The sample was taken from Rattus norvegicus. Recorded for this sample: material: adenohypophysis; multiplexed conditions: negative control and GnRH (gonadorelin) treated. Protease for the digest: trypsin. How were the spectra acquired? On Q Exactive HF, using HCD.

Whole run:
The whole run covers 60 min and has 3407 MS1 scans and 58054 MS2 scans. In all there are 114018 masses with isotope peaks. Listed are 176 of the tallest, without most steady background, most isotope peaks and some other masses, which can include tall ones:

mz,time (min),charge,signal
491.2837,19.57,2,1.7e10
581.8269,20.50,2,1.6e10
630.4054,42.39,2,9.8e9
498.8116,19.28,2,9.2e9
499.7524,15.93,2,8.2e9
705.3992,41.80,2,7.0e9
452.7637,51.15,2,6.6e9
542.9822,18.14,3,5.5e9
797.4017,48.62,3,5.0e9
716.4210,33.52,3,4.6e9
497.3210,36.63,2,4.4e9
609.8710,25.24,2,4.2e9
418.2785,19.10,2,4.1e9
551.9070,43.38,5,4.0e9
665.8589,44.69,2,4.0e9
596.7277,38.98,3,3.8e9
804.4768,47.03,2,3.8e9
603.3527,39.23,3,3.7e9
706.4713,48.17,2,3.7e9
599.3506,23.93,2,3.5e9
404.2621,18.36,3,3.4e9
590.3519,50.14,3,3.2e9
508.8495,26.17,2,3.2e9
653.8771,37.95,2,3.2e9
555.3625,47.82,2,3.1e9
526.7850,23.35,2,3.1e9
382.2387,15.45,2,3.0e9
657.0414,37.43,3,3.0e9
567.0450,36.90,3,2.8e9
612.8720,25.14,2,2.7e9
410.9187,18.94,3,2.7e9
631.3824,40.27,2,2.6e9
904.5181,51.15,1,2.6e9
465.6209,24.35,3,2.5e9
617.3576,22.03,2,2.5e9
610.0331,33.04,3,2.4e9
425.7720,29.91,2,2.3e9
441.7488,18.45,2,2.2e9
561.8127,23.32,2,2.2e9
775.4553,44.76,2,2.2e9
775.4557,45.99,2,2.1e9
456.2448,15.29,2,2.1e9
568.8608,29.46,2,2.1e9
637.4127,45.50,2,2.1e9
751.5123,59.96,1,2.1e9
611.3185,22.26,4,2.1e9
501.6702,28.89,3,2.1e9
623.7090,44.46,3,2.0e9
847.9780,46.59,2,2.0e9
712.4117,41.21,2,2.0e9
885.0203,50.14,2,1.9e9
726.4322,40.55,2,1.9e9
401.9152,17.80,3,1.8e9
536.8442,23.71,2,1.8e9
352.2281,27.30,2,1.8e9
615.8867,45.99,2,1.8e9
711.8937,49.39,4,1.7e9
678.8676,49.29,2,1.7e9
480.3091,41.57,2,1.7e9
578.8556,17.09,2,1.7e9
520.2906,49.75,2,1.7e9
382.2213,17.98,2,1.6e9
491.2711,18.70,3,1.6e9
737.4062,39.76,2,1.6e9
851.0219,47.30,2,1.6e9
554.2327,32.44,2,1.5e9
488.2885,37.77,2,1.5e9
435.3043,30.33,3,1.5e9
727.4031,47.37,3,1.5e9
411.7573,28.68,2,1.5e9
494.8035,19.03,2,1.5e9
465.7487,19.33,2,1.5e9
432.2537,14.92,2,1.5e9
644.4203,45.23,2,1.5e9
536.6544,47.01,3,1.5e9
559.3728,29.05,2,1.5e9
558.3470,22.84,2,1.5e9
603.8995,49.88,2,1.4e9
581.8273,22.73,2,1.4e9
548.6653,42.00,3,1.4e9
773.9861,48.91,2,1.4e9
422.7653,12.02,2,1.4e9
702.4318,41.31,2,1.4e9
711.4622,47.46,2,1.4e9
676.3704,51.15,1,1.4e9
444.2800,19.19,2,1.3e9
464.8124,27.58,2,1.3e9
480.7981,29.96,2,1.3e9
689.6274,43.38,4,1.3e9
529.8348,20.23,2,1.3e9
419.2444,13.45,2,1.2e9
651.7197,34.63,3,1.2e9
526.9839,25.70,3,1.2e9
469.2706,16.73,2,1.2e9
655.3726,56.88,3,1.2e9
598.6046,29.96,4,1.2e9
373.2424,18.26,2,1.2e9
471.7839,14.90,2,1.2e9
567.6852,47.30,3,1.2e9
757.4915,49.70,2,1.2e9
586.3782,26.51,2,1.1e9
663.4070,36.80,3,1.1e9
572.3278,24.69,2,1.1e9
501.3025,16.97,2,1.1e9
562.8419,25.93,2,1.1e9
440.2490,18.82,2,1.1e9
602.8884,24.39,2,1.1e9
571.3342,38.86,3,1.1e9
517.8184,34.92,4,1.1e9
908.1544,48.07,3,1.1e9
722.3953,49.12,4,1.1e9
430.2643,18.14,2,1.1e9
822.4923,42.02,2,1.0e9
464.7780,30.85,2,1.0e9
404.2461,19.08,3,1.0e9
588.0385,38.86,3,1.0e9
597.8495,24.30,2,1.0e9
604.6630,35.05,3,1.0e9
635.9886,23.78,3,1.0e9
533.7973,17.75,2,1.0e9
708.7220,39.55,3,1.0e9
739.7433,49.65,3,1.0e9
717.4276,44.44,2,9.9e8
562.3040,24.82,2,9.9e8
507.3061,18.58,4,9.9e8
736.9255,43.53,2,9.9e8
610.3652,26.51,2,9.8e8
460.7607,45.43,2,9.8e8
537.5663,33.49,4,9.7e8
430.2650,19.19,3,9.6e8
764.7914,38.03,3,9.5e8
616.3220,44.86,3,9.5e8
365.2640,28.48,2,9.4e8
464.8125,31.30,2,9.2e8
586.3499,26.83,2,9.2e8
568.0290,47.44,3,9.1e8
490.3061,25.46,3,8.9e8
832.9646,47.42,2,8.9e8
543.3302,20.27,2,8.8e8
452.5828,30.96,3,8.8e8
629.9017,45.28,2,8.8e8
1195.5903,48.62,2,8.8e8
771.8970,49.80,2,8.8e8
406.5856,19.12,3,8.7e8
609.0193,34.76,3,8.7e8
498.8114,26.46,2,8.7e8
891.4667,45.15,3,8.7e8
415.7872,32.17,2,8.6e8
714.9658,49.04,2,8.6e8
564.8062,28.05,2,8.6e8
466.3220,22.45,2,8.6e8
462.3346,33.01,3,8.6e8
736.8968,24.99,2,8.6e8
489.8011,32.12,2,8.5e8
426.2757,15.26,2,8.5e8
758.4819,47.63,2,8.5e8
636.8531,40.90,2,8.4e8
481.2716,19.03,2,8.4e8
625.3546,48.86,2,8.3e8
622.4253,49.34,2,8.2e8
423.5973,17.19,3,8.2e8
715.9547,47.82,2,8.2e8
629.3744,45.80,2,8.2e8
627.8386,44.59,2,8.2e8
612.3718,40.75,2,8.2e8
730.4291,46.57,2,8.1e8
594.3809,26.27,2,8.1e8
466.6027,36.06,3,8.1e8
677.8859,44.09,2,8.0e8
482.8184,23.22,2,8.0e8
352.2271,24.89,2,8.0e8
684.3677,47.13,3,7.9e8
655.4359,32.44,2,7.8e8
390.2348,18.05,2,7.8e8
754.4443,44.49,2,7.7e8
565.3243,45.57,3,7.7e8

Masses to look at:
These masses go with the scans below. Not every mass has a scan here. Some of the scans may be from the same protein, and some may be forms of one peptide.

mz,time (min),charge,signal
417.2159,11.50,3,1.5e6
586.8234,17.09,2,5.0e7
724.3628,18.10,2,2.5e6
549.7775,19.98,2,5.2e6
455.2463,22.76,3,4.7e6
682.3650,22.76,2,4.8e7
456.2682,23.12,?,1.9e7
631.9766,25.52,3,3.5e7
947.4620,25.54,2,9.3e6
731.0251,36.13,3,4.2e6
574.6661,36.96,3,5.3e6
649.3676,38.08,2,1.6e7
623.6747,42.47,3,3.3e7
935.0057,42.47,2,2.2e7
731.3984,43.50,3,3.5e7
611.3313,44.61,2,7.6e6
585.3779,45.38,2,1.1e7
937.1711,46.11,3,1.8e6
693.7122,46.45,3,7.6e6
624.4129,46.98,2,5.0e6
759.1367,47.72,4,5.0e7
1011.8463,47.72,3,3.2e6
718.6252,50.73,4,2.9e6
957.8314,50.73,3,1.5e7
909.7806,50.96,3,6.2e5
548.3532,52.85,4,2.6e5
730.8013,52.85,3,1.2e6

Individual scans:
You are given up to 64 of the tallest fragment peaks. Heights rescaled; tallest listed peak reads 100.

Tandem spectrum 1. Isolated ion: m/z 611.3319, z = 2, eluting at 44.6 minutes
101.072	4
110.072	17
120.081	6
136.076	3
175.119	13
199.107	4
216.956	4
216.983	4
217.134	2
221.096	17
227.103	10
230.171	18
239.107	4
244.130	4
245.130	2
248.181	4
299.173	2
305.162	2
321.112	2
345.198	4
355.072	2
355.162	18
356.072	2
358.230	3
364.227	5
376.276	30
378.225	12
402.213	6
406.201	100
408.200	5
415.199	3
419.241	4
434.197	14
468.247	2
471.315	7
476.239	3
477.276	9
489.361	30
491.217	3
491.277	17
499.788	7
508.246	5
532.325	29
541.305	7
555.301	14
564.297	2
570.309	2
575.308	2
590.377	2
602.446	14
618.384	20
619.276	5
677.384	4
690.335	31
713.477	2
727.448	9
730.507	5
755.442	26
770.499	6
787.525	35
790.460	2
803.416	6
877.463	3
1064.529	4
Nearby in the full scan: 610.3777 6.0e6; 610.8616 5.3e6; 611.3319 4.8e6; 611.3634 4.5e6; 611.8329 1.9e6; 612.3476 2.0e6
Peak identities:
| m/z | ion |
|---|---|
| 690.335 | b4 |
| 532.325 | y4 |
| 230.171 | tag ion |
| 175.119 | y1 |
| 120.081 | Imm-F |
| 803.416 | b5 |
| 402.213 | y3-17 |
| 345.198 | b1 |
| 419.241 | y3 |
| 877.463 | y7 |
| 476.239 | b2 |
| 575.308 | b3 |
| 305.162 | y2-17 |
ID: (tmt)-DMVDIPFR
Estimated probability: 0.99

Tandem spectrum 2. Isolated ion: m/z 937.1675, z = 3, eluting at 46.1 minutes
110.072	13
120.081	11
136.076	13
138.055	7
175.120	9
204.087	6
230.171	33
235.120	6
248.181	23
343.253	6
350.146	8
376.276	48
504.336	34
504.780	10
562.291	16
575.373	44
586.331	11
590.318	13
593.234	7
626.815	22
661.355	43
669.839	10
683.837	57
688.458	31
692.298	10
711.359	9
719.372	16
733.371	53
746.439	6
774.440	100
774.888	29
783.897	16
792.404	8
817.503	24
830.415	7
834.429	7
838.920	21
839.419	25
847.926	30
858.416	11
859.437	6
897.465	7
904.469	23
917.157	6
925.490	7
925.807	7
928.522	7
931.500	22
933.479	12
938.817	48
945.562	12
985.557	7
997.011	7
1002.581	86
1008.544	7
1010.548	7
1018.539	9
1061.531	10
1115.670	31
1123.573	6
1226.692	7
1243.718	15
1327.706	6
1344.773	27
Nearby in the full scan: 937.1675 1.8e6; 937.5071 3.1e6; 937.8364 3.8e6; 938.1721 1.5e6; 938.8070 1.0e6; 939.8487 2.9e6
Peak identities:
| m/z | ion |
|---|---|
| 774.440 | b5 |
| 1002.581 | y7 |
| 683.837 | b10^2 |
| 733.371 | b11^2 |
| 376.276 | y1 |
| 575.373 | y3 |
| 661.355 | b4 |
| 504.336 | y2 |
| 230.171 | tag ion |
| 688.458 | y4 |
| 1115.670 | y8 |
| 847.926 | b13^2 |
| 774.888 | b12-18^2 |
| 1344.773 | y10 |
| 839.419 | b13-17^2 |
| 817.503 | y5 |
| 904.469 | b14^2 |
| 931.500 | precursor-17^3 |
| 626.815 | b9^2 |
| 838.920 | b13-18^2 |
| 562.291 | b8^2 |
| 783.897 | b12^2 |
| 1243.718 | y9 |
| 110.072 | Imm-H |
| 590.318 | b3 |
| 945.562 | y6 |
| 692.298 | internal PHDENV |
| 1061.531 | b17^2 |
| 504.780 | b7^2 |
| 1018.539 | y16^2 |
| 350.146 | internal PHD |
| 1226.692 | y9-17 |
| 1008.544 | b7 |
| 985.557 | y7-17 |
| 593.234 | internal PHDEN |
| 997.011 | b16^2 |
| 1123.573 | b8 |
| 235.120 | internal PH |
ID: (tmt)-C(cam)SLALPHDENVTQLGQELAQK(tmt)
Estimated probability: 0.99

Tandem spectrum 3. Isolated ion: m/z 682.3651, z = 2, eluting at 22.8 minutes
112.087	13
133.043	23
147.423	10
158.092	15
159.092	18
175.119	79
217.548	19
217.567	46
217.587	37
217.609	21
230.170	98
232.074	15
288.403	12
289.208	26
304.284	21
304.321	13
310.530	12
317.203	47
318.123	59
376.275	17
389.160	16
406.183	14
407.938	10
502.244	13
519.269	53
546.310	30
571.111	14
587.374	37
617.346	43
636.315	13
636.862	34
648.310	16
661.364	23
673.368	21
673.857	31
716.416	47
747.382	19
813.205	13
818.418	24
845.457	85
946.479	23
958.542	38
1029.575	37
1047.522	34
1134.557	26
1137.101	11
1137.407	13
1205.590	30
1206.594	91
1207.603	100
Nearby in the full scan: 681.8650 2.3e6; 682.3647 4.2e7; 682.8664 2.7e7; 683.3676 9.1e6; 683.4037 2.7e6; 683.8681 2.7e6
Peak identities:
| m/z | ion |
|---|---|
| 230.170 | tag ion |
| 845.457 | b6 |
| 175.119 | y1 |
| 318.123 | y2-17 |
| 519.269 | y4 |
| 317.203 | b1 |
| 716.416 | b5 |
| 617.346 | b4 |
| 958.542 | b7 |
| 1029.575 | b8 |
| 1047.522 | y9 |
| 673.857 | precursor-17^2 |
| 546.310 | b3 |
| 289.208 | a1 |
| 818.418 | y7 |
| 133.043 | Imm-C(cam) |
| 946.479 | y8 |
| 673.368 | precursor-18^2 |
| 747.382 | y6 |
| 648.310 | y5 |
| 389.160 | y3-17 |
| 158.092 | y1-17 |
| 232.074 | internal AC(cam) |
| 406.183 | y3 |
| 112.087 | Imm-R-17 |
| 502.244 | y4-17 |
ID: (tmt)-STQAVELAC(cam)R
Estimated probability: 0.99

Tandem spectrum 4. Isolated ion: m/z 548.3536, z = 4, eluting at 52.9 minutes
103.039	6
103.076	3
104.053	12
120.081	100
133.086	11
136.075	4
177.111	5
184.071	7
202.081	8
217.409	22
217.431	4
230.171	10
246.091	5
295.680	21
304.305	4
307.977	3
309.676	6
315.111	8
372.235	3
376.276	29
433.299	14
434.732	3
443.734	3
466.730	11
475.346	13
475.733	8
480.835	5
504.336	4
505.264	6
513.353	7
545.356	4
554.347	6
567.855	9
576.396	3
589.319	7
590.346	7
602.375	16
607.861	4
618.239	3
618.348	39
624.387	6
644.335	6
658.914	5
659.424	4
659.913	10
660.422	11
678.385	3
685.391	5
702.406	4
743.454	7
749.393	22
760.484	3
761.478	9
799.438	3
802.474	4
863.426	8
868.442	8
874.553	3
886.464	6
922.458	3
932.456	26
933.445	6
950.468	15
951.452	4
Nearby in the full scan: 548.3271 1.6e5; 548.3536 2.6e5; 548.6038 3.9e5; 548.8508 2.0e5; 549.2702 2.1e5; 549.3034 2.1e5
Peak identities:
| m/z | ion |
|---|---|
| 120.081 | Imm-F |
| 376.276 | y1 |
| 602.375 | y6^2 |
| 660.422 | b4 |
| 230.171 | tag ion |
| 761.478 | b5 |
| 513.353 | b3 |
| 743.454 | b5-18 |
| 658.914 | y7^2 |
| 480.835 | y4^2 |
| 545.356 | y5^2 |
| 874.553 | b6 |
ID: (tmt)-VAIFTLINEINK(tmt)K(tmt)
Estimated probability: 0.99

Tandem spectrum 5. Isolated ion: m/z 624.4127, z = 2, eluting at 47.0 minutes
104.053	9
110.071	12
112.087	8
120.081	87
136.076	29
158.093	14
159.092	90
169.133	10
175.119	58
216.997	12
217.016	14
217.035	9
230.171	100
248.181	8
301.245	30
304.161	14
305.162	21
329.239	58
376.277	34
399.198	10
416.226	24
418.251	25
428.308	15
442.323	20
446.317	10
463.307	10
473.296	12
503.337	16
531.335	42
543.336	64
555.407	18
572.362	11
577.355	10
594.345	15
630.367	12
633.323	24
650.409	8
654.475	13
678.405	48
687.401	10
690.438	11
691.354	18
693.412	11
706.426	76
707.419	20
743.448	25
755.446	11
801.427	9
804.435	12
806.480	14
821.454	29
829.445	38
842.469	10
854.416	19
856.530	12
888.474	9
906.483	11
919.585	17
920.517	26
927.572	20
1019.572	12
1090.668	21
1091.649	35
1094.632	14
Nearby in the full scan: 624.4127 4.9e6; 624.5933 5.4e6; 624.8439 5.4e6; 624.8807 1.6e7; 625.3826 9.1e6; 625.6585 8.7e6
Peak identities:
| m/z | ion |
|---|---|
| 230.171 | tag ion |
| 329.239 | b1 |
| 376.277 | y1 |
| 301.245 | a1 |
| 442.323 | b2 |
| 555.407 | b3 |
| 919.585 | y6 |
| 594.345 | y3 |
| 654.475 | b4 |
| 693.412 | y4 |
| 463.307 | y2 |
| 104.053 | Imm-M |
ID: (tmt)-VLLVMSK(tmt)
Estimated probability: 0.98
Likely co-fragmented peptide: (tmt)-TSIFWNDVK(tmt)DPVSIEER, charge 4, m/z 624.09; its peaks: y1 175.119, y2 304.161, b2 418.251, b3 531.335, y5 633.323, b4 678.405, y7 829.445

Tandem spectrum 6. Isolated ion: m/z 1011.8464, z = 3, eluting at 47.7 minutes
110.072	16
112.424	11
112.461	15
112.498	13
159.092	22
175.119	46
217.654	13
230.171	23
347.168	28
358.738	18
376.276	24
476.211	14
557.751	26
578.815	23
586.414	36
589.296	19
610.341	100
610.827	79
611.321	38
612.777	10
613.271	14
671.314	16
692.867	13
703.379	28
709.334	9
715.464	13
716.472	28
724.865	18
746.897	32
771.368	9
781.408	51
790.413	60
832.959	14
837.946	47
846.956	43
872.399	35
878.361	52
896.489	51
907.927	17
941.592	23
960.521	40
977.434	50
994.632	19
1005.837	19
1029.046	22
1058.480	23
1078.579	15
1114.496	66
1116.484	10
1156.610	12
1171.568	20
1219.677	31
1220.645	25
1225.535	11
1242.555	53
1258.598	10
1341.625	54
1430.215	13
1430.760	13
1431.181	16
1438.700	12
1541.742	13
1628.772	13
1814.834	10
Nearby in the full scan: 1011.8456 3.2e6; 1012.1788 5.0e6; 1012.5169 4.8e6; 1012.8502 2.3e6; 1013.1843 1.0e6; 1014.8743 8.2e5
Peak identities:
| m/z | ion |
|---|---|
| 610.341 | b7^2 |
| 1114.496 | y9 |
| 790.413 | b10^2 |
| 1341.625 | y11 |
| 1242.555 | y10 |
| 878.361 | y7 |
| 781.408 | b10-18^2 |
| 896.489 | b12^2 |
| 977.434 | y8 |
| 837.946 | b11-18^2 |
| 175.119 | y1 |
| 846.956 | b11^2 |
| 960.521 | b13^2 |
| 746.897 | b9^2 |
| 1219.677 | b7 |
| 347.168 | y3 |
| 703.379 | b8^2 |
| 716.472 | b2 |
| 557.751 | y9^2 |
| 230.171 | tag ion |
| 941.592 | b5 |
| 159.092 | Imm-W |
| 1029.046 | b14^2 |
| 1005.837 | precursor-18^3 |
| 589.296 | y5 |
| 358.738 | b2^2 |
| 907.927 | y15^2 |
| 671.314 | y11^2 |
| 110.072 | Imm-H |
| 1078.579 | b15^2 |
| 476.211 | y4 |
| 613.271 | y10-17^2 |
| 1628.772 | y14 |
| 1430.215 | b21^2 |
| 1541.742 | y13 |
| 1225.535 | y10-17 |
| 612.777 | y10-18^2 |
| 771.368 | y13^2 |
ID: (tmt)-K(tmt)EPGAYDWSSIVQHVC(cam)ELEGDR
Estimated probability: 0.99

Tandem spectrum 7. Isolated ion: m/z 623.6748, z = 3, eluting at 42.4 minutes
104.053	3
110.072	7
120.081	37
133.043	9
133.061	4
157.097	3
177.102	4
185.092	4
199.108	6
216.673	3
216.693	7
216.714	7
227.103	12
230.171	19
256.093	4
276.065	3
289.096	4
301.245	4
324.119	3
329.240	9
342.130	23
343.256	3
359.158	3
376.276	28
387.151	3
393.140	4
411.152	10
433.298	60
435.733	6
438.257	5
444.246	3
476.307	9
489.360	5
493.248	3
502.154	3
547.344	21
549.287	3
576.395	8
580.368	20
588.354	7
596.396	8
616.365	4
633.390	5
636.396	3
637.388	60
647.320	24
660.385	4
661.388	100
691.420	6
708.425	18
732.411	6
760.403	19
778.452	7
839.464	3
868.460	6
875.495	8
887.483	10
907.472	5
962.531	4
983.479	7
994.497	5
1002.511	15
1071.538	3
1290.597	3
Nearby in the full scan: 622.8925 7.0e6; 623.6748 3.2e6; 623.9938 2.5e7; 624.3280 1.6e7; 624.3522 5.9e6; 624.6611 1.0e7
Peak identities:
| m/z | ion |
|---|---|
| 120.081 | Imm-F |
| 376.276 | y1 |
| 647.320 | b4 |
| 760.403 | b5 |
| 230.171 | tag ion |
| 576.395 | y3 |
| 778.452 | y5 |
| 732.411 | a5 |
| 691.420 | y4 |
| 907.472 | b6 |
| 489.360 | y2 |
| 994.497 | b7 |
| 438.257 | y6^2 |
| 962.531 | y7 |
| 387.151 | internal SPSD |
ID: (tmt)-DSTNIFSPSDSLK(tmt)
Estimated probability: 0.99

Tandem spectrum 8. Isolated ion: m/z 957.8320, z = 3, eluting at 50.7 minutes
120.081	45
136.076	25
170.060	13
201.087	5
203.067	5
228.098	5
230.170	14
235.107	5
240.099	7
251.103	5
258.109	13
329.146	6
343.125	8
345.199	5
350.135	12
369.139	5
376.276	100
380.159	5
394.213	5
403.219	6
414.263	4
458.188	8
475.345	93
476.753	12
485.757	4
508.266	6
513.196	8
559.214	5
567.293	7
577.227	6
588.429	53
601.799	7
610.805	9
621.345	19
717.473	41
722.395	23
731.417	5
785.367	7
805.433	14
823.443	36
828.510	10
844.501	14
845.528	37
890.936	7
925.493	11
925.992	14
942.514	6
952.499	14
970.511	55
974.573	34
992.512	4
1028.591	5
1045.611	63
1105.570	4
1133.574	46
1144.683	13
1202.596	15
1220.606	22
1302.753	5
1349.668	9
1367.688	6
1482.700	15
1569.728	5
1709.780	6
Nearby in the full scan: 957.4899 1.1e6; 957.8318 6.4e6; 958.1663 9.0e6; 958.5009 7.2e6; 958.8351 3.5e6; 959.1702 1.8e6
Peak identities:
| m/z | ion |
|---|---|
| 376.276 | y1 |
| 475.345 | y2 |
| 1045.611 | y7 |
| 970.511 | b6 |
| 588.429 | y3 |
| 1133.574 | b7 |
| 120.081 | Imm-F |
| 717.473 | y4 |
| 845.528 | y5 |
| 823.443 | b5 |
| 974.573 | y6 |
| 136.076 | Imm-Y |
| 722.395 | b4 |
| 1220.606 | b8 |
| 621.345 | b3 |
| 1482.700 | b10 |
| 1202.596 | b8-18 |
| 805.433 | b5-18 |
| 230.170 | tag ion |
| 952.499 | b6-18 |
| 258.109 | internal EQ |
| 1144.683 | y8 |
| 350.135 | internal SFD |
| 828.510 | y5-17 |
| 1349.668 | b9-18 |
| 513.196 | internal YSFD |
| 458.188 | internal AEQE |
| 240.099 | internal EQ-18 |
| 508.266 | b2 |
| 1367.688 | b9 |
| 329.146 | internal AEQ |
| 1709.780 | b13-18 |
| 942.514 | a6 |
| 1028.591 | y7-17 |
| 1302.753 | y10 |
| 201.087 | internal AE |
| 1569.728 | b11 |
| 345.199 | b1 |
| 203.067 | internal DS |
| 251.103 | internal YS |
| 235.107 | internal SF |
| 414.263 | y5-18^2 |
ID: (tmt)-DYLTTFYSFDSGTVAEQEIVK(tmt)
Estimated probability: 0.99

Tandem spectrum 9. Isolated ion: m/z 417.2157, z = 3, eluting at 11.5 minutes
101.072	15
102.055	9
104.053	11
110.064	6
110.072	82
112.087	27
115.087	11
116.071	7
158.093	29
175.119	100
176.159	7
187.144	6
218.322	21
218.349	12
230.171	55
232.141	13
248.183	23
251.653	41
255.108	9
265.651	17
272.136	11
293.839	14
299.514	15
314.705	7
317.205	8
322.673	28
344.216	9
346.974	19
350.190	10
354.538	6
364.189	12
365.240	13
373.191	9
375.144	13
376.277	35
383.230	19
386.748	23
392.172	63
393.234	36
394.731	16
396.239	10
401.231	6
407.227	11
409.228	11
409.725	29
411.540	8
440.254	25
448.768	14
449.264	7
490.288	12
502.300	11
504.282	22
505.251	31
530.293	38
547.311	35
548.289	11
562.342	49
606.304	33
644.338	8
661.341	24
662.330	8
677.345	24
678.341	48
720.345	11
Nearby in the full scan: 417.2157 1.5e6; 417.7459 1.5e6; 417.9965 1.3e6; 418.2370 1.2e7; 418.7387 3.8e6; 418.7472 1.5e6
Peak identities:
| m/z | ion |
|---|---|
| 175.119 | y1 |
| 110.072 | Imm-H |
| 392.172 | y3 |
| 230.171 | tag ion |
| 530.293 | b2 |
| 393.234 | b1 |
| 606.304 | y5 |
| 505.251 | y4 |
| 158.093 | y1-17 |
| 322.673 | b3^2 |
| 112.087 | Imm-R-17 |
| 265.651 | b2^2 |
| 375.144 | y3-17 |
| 365.240 | a1 |
| 232.141 | y2 |
| 364.189 | b4-18^2 |
| 720.345 | y6 |
| 502.300 | a2 |
| 411.540 | precursor-17^3 |
| 644.338 | b3 |
ID: (tmt)-YHNTIC(cam)GR
Estimated probability: 0.99

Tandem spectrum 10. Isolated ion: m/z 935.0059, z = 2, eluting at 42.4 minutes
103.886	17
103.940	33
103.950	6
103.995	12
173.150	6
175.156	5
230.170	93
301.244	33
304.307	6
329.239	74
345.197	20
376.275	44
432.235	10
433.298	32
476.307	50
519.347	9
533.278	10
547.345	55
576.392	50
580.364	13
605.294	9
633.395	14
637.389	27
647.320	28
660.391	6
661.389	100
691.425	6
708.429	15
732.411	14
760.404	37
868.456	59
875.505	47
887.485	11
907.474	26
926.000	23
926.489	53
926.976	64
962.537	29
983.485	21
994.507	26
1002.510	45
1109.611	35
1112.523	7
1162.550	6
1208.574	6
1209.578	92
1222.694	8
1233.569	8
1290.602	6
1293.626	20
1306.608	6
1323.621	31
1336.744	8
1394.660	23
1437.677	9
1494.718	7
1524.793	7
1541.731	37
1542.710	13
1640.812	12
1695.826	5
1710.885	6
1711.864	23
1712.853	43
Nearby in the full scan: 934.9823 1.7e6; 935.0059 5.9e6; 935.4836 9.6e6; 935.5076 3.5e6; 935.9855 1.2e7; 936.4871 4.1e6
The same neutral mass as scan 7, at another charge and at about the same time. Shared peaks include that scan's b4, b5, b6, b7, y1, y3, y4 and y7.
Peak identities:
| m/z | ion |
|---|---|
| 230.170 | tag ion |
| 926.489 | precursor-17^2 |
| 576.392 | y3 |
| 875.505 | y6 |
| 376.275 | y1 |
| 760.404 | b5 |
| 1109.611 | y8 |
| 962.537 | y7 |
| 647.320 | b4 |
| 907.474 | b6 |
| 994.507 | b7 |
| 926.000 | precursor-18^2 |
| 345.197 | b1 |
| 1293.626 | b10 |
| 732.411 | a5 |
| 533.278 | b3 |
| 432.235 | b2 |
| 1222.694 | y9 |
| 1336.744 | y10 |
| 1524.793 | y12 |
| 691.425 | y4 |
ID: (tmt)-DSTNIFSPSDSLK(tmt)
Estimated probability: 0.99
Likely co-fragmented peptide: (tmt)-VFANPEDC(cam)AGFGK(tmt), charge 2, m/z 935.49; its peaks: y2 433.298, b2 476.307, b3 547.345, y3 580.364, y4 637.389, b4 661.389, y5 708.429, y6 868.456, b6 887.485, y7 983.485, b7 1002.510, y8 1112.523, b8 1162.550, y9 1209.578, b10 1290.602, y10 1323.621, y11 1394.660, b11 1437.677, y12 1541.731

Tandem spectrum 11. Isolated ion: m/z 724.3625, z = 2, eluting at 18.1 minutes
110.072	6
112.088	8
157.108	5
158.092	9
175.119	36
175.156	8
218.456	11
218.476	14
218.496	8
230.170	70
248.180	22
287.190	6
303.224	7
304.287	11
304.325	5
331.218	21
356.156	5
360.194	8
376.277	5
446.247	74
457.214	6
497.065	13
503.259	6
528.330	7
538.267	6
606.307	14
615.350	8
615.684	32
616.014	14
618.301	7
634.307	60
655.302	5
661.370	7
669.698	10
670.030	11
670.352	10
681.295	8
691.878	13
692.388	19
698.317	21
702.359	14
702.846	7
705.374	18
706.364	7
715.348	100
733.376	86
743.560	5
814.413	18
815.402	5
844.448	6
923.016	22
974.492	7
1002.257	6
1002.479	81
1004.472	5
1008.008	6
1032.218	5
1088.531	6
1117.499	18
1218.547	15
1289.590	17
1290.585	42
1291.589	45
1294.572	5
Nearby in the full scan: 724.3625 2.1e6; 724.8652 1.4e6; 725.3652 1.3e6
Peak identities:
| m/z | ion |
|---|---|
| 715.348 | y7 |
| 733.376 | b5 |
| 1002.479 | y10 |
| 446.247 | b2 |
| 230.170 | tag ion |
| 634.307 | b4 |
| 175.119 | y1 |
| 698.317 | y7-17 |
| 331.218 | b1 |
| 814.413 | y8 |
| 1117.499 | y11 |
| 158.092 | y1-17 |
| 112.088 | Imm-R-17 |
| 360.194 | y3 |
| 303.224 | a1 |
| 974.492 | b8 |
| 618.301 | y6 |
| 457.214 | y4-17 |
| 1088.531 | b9 |
| 503.259 | b3 |
| 157.108 | y1-18 |
| 356.156 | internal PGSN |
ID: (tmt)-TDGMVPGSNQGR
Estimated probability: 0.99

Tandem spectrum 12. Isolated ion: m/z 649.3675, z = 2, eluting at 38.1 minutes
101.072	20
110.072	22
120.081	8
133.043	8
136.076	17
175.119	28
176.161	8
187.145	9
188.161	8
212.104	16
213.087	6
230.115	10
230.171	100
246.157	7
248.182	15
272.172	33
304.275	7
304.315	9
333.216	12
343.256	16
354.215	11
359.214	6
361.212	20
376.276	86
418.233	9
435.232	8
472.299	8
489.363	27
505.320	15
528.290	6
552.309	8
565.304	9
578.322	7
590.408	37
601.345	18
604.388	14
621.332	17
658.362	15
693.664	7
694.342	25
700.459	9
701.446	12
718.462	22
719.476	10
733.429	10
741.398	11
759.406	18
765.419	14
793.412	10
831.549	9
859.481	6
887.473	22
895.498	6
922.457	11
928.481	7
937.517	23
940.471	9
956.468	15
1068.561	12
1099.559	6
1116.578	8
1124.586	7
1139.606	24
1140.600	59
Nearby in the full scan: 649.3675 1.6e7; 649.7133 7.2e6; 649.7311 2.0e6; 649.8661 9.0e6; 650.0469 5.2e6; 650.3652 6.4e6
Peak identities:
| m/z | ion |
|---|---|
| 230.171 | tag ion |
| 376.276 | y1 |
| 694.342 | b4 |
| 937.517 | y6 |
| 361.212 | b1 |
| 505.320 | y2 |
| 604.388 | y3 |
| 765.419 | a5 |
| 333.216 | a1 |
| 922.457 | b6 |
| 733.429 | y4 |
| 793.412 | b5 |
| 418.233 | b2 |
| 565.304 | b3 |
| 120.081 | Imm-F |
ID: (tmt)-MGFEVEK(tmt)
Estimated probability: 0.99

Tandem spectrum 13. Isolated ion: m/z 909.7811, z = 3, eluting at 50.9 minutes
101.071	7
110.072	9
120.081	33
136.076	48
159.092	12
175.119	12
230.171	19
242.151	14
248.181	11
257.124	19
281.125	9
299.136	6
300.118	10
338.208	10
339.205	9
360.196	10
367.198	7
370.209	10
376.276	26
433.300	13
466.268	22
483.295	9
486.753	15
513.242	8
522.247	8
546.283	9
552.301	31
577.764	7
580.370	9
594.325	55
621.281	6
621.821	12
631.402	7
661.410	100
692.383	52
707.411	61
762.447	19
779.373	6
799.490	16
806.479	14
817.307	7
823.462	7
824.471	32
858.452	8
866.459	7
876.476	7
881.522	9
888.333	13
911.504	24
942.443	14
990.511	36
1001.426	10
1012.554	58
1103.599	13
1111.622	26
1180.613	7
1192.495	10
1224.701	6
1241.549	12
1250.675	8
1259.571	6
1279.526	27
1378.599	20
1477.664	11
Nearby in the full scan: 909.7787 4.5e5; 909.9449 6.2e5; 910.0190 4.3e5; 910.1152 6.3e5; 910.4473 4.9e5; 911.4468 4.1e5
Peak identities:
| m/z | ion |
|---|---|
| 692.383 | b4 |
| 136.076 | Imm-Y |
| 990.511 | b7 |
| 120.081 | Imm-F |
| 1279.526 | y10 |
| 1378.599 | y11 |
| 230.171 | tag ion |
| 1103.599 | b8 |
| 175.119 | y1 |
| 159.092 | Imm-W |
| 1477.664 | y12 |
| 300.118 | internal DPS |
| 360.196 | y3 |
| 1192.495 | y9 |
| 546.283 | y4 |
| 281.125 | internal PSN-18 |
| 110.072 | Imm-H |
| 1250.675 | b9 |
| 858.452 | b6-18 |
| 876.476 | b6 |
| 101.071 | Imm-Q |
| 299.136 | internal PSN |
ID: (tmt)-YLADPSNLFVVSSDFC(cam)HWGQR
Estimated probability: 0.99

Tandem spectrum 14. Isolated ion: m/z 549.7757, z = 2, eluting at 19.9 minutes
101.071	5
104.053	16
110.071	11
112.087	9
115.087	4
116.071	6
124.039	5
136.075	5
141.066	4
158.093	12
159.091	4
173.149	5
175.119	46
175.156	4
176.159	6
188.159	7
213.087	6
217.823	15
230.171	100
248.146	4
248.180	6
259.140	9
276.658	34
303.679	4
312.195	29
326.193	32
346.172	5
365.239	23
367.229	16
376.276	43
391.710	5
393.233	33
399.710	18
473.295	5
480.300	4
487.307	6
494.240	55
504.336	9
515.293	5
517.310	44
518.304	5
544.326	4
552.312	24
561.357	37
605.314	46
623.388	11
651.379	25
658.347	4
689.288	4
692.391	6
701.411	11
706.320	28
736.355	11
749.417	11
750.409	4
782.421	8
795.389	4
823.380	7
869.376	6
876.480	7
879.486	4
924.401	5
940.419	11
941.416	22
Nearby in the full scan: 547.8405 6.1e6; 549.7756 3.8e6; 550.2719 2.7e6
Peak identities:
| m/z | ion |
|---|---|
| 230.171 | tag ion |
| 494.240 | y4 |
| 605.314 | b3 |
| 175.119 | y1 |
| 393.233 | b1 |
| 706.320 | y6 |
| 365.239 | a1 |
| 104.053 | Imm-M |
| 158.093 | y1-17 |
| 736.355 | b4 |
| 112.087 | Imm-R-17 |
| 259.140 | y2-17 |
| 823.380 | b5 |
| 346.172 | y3-17 |
| 136.075 | Imm-Y |
| 689.288 | y6-17 |
| 795.389 | a5 |
ID: (tmt)-YPDMSTR
Estimated probability: 0.99

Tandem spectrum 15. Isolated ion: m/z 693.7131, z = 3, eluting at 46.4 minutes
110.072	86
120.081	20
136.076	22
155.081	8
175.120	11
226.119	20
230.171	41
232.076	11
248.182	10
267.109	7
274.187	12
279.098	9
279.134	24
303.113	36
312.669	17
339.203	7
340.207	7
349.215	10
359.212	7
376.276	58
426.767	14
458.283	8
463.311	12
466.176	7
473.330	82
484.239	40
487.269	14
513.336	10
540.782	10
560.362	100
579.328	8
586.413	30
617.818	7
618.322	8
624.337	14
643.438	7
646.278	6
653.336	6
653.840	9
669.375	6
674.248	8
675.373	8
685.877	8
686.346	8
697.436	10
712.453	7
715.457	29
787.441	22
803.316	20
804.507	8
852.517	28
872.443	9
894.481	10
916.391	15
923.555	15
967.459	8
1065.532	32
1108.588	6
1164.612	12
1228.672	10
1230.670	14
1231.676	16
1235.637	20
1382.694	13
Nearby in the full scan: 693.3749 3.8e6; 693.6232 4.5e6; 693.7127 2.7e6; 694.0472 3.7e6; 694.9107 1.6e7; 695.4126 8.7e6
Peak identities:
| m/z | ion |
|---|---|
| 560.362 | y3 |
| 110.072 | Imm-H |
| 376.276 | y1 |
| 230.171 | tag ion |
| 1065.532 | b7 |
| 136.076 | Imm-Y |
| 787.441 | b5 |
| 120.081 | Imm-F |
| 1235.637 | b9 |
| 1382.694 | b10 |
| 463.311 | y2 |
| 349.215 | y4^2 |
| 458.283 | b2 |
| 340.207 | y4-18^2 |
ID: (tmt)-LDESIYDVAFHPSK(tmt)
Estimated probability: 0.99

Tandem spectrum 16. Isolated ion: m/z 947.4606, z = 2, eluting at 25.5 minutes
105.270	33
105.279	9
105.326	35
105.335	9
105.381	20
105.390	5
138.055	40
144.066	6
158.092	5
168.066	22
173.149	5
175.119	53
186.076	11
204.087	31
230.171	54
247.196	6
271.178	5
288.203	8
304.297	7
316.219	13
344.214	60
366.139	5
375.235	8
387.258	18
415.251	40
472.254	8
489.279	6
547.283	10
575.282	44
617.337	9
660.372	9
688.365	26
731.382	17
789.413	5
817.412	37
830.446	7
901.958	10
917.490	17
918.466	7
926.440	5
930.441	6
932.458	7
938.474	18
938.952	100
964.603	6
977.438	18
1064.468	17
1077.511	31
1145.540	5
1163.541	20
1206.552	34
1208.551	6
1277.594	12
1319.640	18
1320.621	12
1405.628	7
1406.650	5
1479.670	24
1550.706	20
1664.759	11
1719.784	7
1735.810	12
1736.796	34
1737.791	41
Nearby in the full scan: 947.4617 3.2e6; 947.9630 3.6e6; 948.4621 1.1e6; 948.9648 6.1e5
Peak identities:
| m/z | ion |
|---|---|
| 938.952 | precursor-17^2 |
| 344.214 | b1 |
| 230.171 | tag ion |
| 175.119 | y1 |
| 575.282 | b3 |
| 415.251 | b2 |
| 817.412 | b5 |
| 1206.552 | y10 |
| 1077.511 | y9 |
| 688.365 | b4 |
| 1479.670 | y12 |
| 1550.706 | y13 |
| 1163.541 | b8 |
| 1319.640 | y11 |
| 977.438 | b6 |
| 387.258 | a2 |
| 917.490 | y8 |
| 731.382 | y6 |
| 1064.468 | b7 |
| 316.219 | a1 |
| 1277.594 | b9 |
| 547.283 | a3 |
| 660.372 | a4 |
| 617.337 | y5 |
| 472.254 | y4-17 |
| 288.203 | y2 |
| 375.235 | y3 |
| 830.446 | y7 |
| 489.279 | y4 |
| 158.092 | y1-17 |
| 789.413 | a5 |
| 271.178 | y2-17 |
| 1145.540 | b8-18 |
ID: (tmt)-NAC(cam)IEC(cam)SVNQNSIR
Estimated probability: 0.99

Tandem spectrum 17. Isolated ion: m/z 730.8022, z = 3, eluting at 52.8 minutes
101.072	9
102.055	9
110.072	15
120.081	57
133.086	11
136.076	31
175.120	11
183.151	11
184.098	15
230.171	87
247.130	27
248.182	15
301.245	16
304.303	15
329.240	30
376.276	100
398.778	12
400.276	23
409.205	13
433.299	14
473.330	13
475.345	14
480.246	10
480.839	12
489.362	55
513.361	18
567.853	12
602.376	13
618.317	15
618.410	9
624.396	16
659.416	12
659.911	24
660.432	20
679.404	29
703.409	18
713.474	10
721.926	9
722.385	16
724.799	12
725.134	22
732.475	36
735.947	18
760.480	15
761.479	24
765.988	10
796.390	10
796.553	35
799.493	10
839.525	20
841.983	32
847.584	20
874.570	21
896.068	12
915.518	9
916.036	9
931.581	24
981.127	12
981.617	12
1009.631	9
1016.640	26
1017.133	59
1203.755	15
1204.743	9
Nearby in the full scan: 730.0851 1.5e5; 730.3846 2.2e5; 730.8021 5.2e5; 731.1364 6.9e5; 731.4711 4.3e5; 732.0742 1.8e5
The same neutral mass as scan 4, at another charge and at about the same time. The peaks in common include that scan's b3, b4, b5, b6, y1, y4^2 and y6^2.
Peak identities:
| m/z | ion |
|---|---|
| 376.276 | y1 |
| 230.171 | tag ion |
| 120.081 | Imm-F |
| 329.240 | b1 |
| 761.479 | b5 |
| 931.581 | y12^2 |
| 400.276 | b2 |
| 725.134 | precursor-17^3 |
| 874.570 | b6 |
| 839.525 | y10^2 |
| 660.432 | b4 |
| 847.584 | y3 |
| 513.361 | b3 |
| 301.245 | a1 |
| 1203.755 | y6 |
| 602.376 | y6^2 |
| 480.839 | y4^2 |
| 896.068 | y11^2 |
| 724.799 | precursor-18^3 |
| 765.988 | y9^2 |
| 102.055 | Imm-E |
ID: (tmt)-VAIFTLINEINK(tmt)K(tmt)
Estimated probability: 0.99

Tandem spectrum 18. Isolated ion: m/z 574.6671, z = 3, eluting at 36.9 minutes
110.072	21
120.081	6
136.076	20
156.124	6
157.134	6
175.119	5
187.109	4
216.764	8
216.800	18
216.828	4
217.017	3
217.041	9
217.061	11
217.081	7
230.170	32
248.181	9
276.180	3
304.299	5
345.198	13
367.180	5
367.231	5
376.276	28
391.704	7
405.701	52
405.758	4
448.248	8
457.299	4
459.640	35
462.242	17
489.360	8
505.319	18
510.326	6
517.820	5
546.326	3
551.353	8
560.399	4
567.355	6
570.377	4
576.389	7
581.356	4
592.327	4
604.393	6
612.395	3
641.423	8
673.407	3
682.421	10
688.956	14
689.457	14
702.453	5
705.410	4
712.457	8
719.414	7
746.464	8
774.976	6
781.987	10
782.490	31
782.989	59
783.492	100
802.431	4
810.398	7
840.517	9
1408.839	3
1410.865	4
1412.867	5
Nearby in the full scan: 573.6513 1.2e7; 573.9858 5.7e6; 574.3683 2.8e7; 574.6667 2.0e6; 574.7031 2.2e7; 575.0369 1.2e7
Peak identities: none made
ID: no peptide assigned

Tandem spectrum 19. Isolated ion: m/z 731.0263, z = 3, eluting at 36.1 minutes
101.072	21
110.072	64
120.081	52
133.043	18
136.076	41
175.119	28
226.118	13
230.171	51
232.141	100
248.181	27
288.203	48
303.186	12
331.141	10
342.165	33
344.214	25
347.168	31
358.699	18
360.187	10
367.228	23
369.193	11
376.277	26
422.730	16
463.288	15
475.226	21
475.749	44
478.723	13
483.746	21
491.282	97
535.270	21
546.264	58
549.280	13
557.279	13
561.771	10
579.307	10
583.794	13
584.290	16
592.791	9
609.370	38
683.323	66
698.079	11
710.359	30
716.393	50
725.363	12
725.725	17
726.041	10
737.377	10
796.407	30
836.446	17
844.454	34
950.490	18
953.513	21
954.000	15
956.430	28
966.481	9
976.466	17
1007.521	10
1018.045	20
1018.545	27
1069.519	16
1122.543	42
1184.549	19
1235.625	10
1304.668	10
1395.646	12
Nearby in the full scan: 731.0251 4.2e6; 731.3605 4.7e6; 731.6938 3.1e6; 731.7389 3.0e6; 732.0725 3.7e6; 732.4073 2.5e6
Peak identities:
| m/z | ion |
|---|---|
| 232.141 | y2 |
| 491.282 | b2 |
| 683.323 | y6 |
| 110.072 | Imm-H |
| 546.264 | y5 |
| 120.081 | Imm-F |
| 230.171 | tag ion |
| 716.393 | b4 |
| 1122.543 | b7 |
| 136.076 | Imm-Y |
| 844.454 | b5 |
| 342.165 | y6^2 |
| 347.168 | y3 |
| 796.407 | y7 |
| 956.430 | y8 |
| 175.119 | y1 |
| 344.214 | b1 |
| 535.270 | y9^2 |
| 101.072 | Imm-Q |
| 475.226 | y4 |
| 1184.549 | y10 |
| 133.043 | Imm-C(cam) |
| 1069.519 | y9 |
| 463.288 | a2 |
| 226.118 | internal PQ |
| 478.723 | y8^2 |
| 1395.646 | b9 |
| 1007.521 | b6 |
| 1235.625 | b8 |
ID: (tmt)-NFPQQYDLC(cam)IHAQN(deam)GR
Estimated probability: 0.99

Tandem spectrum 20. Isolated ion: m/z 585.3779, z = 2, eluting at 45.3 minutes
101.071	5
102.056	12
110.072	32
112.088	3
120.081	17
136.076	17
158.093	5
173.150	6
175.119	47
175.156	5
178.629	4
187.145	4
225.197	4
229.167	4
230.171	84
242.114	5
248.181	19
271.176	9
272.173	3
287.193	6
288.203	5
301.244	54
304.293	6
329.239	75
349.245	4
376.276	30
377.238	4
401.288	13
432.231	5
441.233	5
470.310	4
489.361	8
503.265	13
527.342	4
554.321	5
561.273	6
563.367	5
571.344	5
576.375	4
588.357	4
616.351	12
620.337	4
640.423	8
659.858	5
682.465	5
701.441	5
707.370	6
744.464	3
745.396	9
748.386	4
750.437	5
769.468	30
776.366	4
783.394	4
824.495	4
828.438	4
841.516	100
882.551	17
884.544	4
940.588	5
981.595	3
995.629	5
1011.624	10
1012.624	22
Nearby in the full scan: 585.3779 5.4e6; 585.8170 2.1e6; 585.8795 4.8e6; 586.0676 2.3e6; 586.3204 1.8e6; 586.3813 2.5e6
Peak identities:
| m/z | ion |
|---|---|
| 841.516 | y7 |
| 230.171 | tag ion |
| 329.239 | b1 |
| 301.244 | a1 |
| 175.119 | y1 |
| 769.468 | b5 |
| 882.551 | b6 |
| 401.288 | y3 |
| 102.056 | Imm-E |
| 271.176 | y2-17 |
| 640.423 | b4 |
| 554.321 | internal PTLEI |
| 995.629 | b7 |
| 441.233 | internal PTLE |
| 158.093 | y1-17 |
| 288.203 | y2 |
| 527.342 | b3 |
| 576.375 | precursor-18^2 |
| 824.495 | y7-17 |
| 112.088 | Imm-R-17 |
| 744.464 | y6 |
ID: (tmt)-VPTLEIIR
Estimated probability: 0.99

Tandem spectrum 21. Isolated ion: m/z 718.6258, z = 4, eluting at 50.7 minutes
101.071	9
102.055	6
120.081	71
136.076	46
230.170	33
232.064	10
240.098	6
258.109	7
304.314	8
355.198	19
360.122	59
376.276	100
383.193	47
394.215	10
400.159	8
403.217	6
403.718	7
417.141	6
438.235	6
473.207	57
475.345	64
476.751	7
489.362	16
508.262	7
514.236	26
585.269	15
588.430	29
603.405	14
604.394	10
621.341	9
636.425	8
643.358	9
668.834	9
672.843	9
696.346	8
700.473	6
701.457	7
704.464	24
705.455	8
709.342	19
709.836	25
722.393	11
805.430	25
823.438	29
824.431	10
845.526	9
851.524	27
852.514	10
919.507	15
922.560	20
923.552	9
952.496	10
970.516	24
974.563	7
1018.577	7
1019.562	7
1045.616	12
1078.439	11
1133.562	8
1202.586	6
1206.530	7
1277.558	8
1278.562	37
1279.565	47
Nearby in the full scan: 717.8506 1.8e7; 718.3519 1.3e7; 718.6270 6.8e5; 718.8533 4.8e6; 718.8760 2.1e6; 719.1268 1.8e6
Same neutral mass as scan 8, in a different charge state and at about the same time. Shared peaks include that scan's b6, b7, y1, y2, y3, y5, y6 and y7.
Peak identities:
| m/z | ion |
|---|---|
| 376.276 | y1 |
| 120.081 | Imm-F |
| 475.345 | y2 |
| 136.076 | Imm-Y |
| 230.170 | tag ion |
| 588.430 | y3 |
| 823.438 | b5 |
| 805.430 | b5-18 |
| 970.516 | b6 |
| 1045.616 | y7 |
| 722.393 | b4 |
| 952.496 | b6-18 |
| 621.341 | b3 |
| 101.071 | Imm-Q |
| 845.526 | y5 |
| 643.358 | y10-17^2 |
| 1133.562 | b7 |
| 508.262 | b2 |
| 974.563 | y6 |
| 1202.586 | b8-18 |
| 102.055 | Imm-E |
ID: (tmt)-DYLTTFYSFDSGTVAEQEIVK(tmt)
Estimated probability: 0.99

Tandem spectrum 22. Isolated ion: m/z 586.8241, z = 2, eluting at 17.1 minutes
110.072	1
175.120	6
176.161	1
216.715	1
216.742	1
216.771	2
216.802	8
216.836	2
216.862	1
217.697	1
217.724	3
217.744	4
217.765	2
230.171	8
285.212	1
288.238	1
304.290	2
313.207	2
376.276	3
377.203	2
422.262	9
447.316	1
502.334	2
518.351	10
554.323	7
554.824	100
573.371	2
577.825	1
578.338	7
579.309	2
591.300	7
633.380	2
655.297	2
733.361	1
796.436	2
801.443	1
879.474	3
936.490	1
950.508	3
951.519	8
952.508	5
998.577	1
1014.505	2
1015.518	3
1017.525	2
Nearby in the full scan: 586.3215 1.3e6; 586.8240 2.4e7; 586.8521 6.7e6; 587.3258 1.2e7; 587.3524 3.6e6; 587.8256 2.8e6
Peak identities: none made
ID: none found

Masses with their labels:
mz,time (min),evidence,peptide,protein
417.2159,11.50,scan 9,(tmt)-YHNTIC(cam)GR,Memo1
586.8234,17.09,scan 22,unlabelled,-
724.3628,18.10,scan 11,(tmt)-TDGMVPGSNQGR,Exd2
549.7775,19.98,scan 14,(tmt)-YPDMSTR,Pitx2 (or a close relative)
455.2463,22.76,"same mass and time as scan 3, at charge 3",(tmt)-STQAVELAC(cam)R,Atxn10
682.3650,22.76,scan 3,(tmt)-STQAVELAC(cam)R,Atxn10
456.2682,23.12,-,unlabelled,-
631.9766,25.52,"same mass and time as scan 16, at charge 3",(tmt)-NAC(cam)IEC(cam)SVNQNSIR,Atxn10
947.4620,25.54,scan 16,(tmt)-NAC(cam)IEC(cam)SVNQNSIR,Atxn10
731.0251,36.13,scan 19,(tmt)-NFPQQYDLC(cam)IHAQN(deam)GR,Zc3h7b
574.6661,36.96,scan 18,unlabelled,-
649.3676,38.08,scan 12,(tmt)-MGFEVEK(tmt),Atxn10
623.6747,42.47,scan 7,(tmt)-DSTNIFSPSDSLK(tmt),Atxn10
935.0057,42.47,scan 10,(tmt)-DSTNIFSPSDSLK(tmt),Atxn10
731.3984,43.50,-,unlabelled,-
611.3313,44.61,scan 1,(tmt)-DMVDIPFR,Exd2
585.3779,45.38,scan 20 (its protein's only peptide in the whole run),(tmt)-VPTLEIIR,Dstyk (rests on one peptide)
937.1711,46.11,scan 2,(tmt)-C(cam)SLALPHDENVTQLGQELAQK(tmt),Zc3h7b
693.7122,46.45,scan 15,(tmt)-LDESIYDVAFHPSK(tmt),Strn3
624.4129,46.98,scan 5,(tmt)-VLLVMSK(tmt),Zc3h7b
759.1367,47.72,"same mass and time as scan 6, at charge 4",(tmt)-K(tmt)EPGAYDWSSIVQHVC(cam)ELEGDR,Inmt
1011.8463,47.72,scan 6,(tmt)-K(tmt)EPGAYDWSSIVQHVC(cam)ELEGDR,Inmt
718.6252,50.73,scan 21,(tmt)-DYLTTFYSFDSGTVAEQEIVK(tmt),Inmt
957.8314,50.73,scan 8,(tmt)-DYLTTFYSFDSGTVAEQEIVK(tmt),Inmt
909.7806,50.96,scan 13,(tmt)-YLADPSNLFVVSSDFC(cam)HWGQR,Memo1
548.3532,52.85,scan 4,(tmt)-VAIFTLINEINK(tmt)K(tmt),Trim33
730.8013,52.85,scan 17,(tmt)-VAIFTLINEINK(tmt)K(tmt),Trim33

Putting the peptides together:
- Scans 1 and 11: 2 peptides of Exonuclease 3'-5' domain-containing protein 2 (Exd2, B2GUW4). These scans cover residues 313-320 and 349-360 of its 648 residues.
- Scans 2, 5 and 19: 3 peptides of Zinc finger CCCH-type containing 7B (Zc3h7b, A0ABK0L6W0). These scans cover residues 152-172, 741-747 and 763-778 of its 992 residues.
- Scans 3, 7, 10, 12 and 16: 4 peptides of Ataxin-10 (Atxn10, Q9ER24). These scans cover residues 57-66, 90-103, 346-358 and 453-459 of its 475 residues.
- Scans 6, 8 and 21: 2 peptides of Similar to indolethylamine N-methyltransferase, isoform CRA_a (Inmt, A6K0X3). These scans cover residues 20-40 and 101-122 of its 264 residues.
- Scans 9 and 13: 2 peptides of Protein MEMO1 (Memo1, Q4QQR9). These scans cover residues 176-196 and 239-246 of its 297 residues.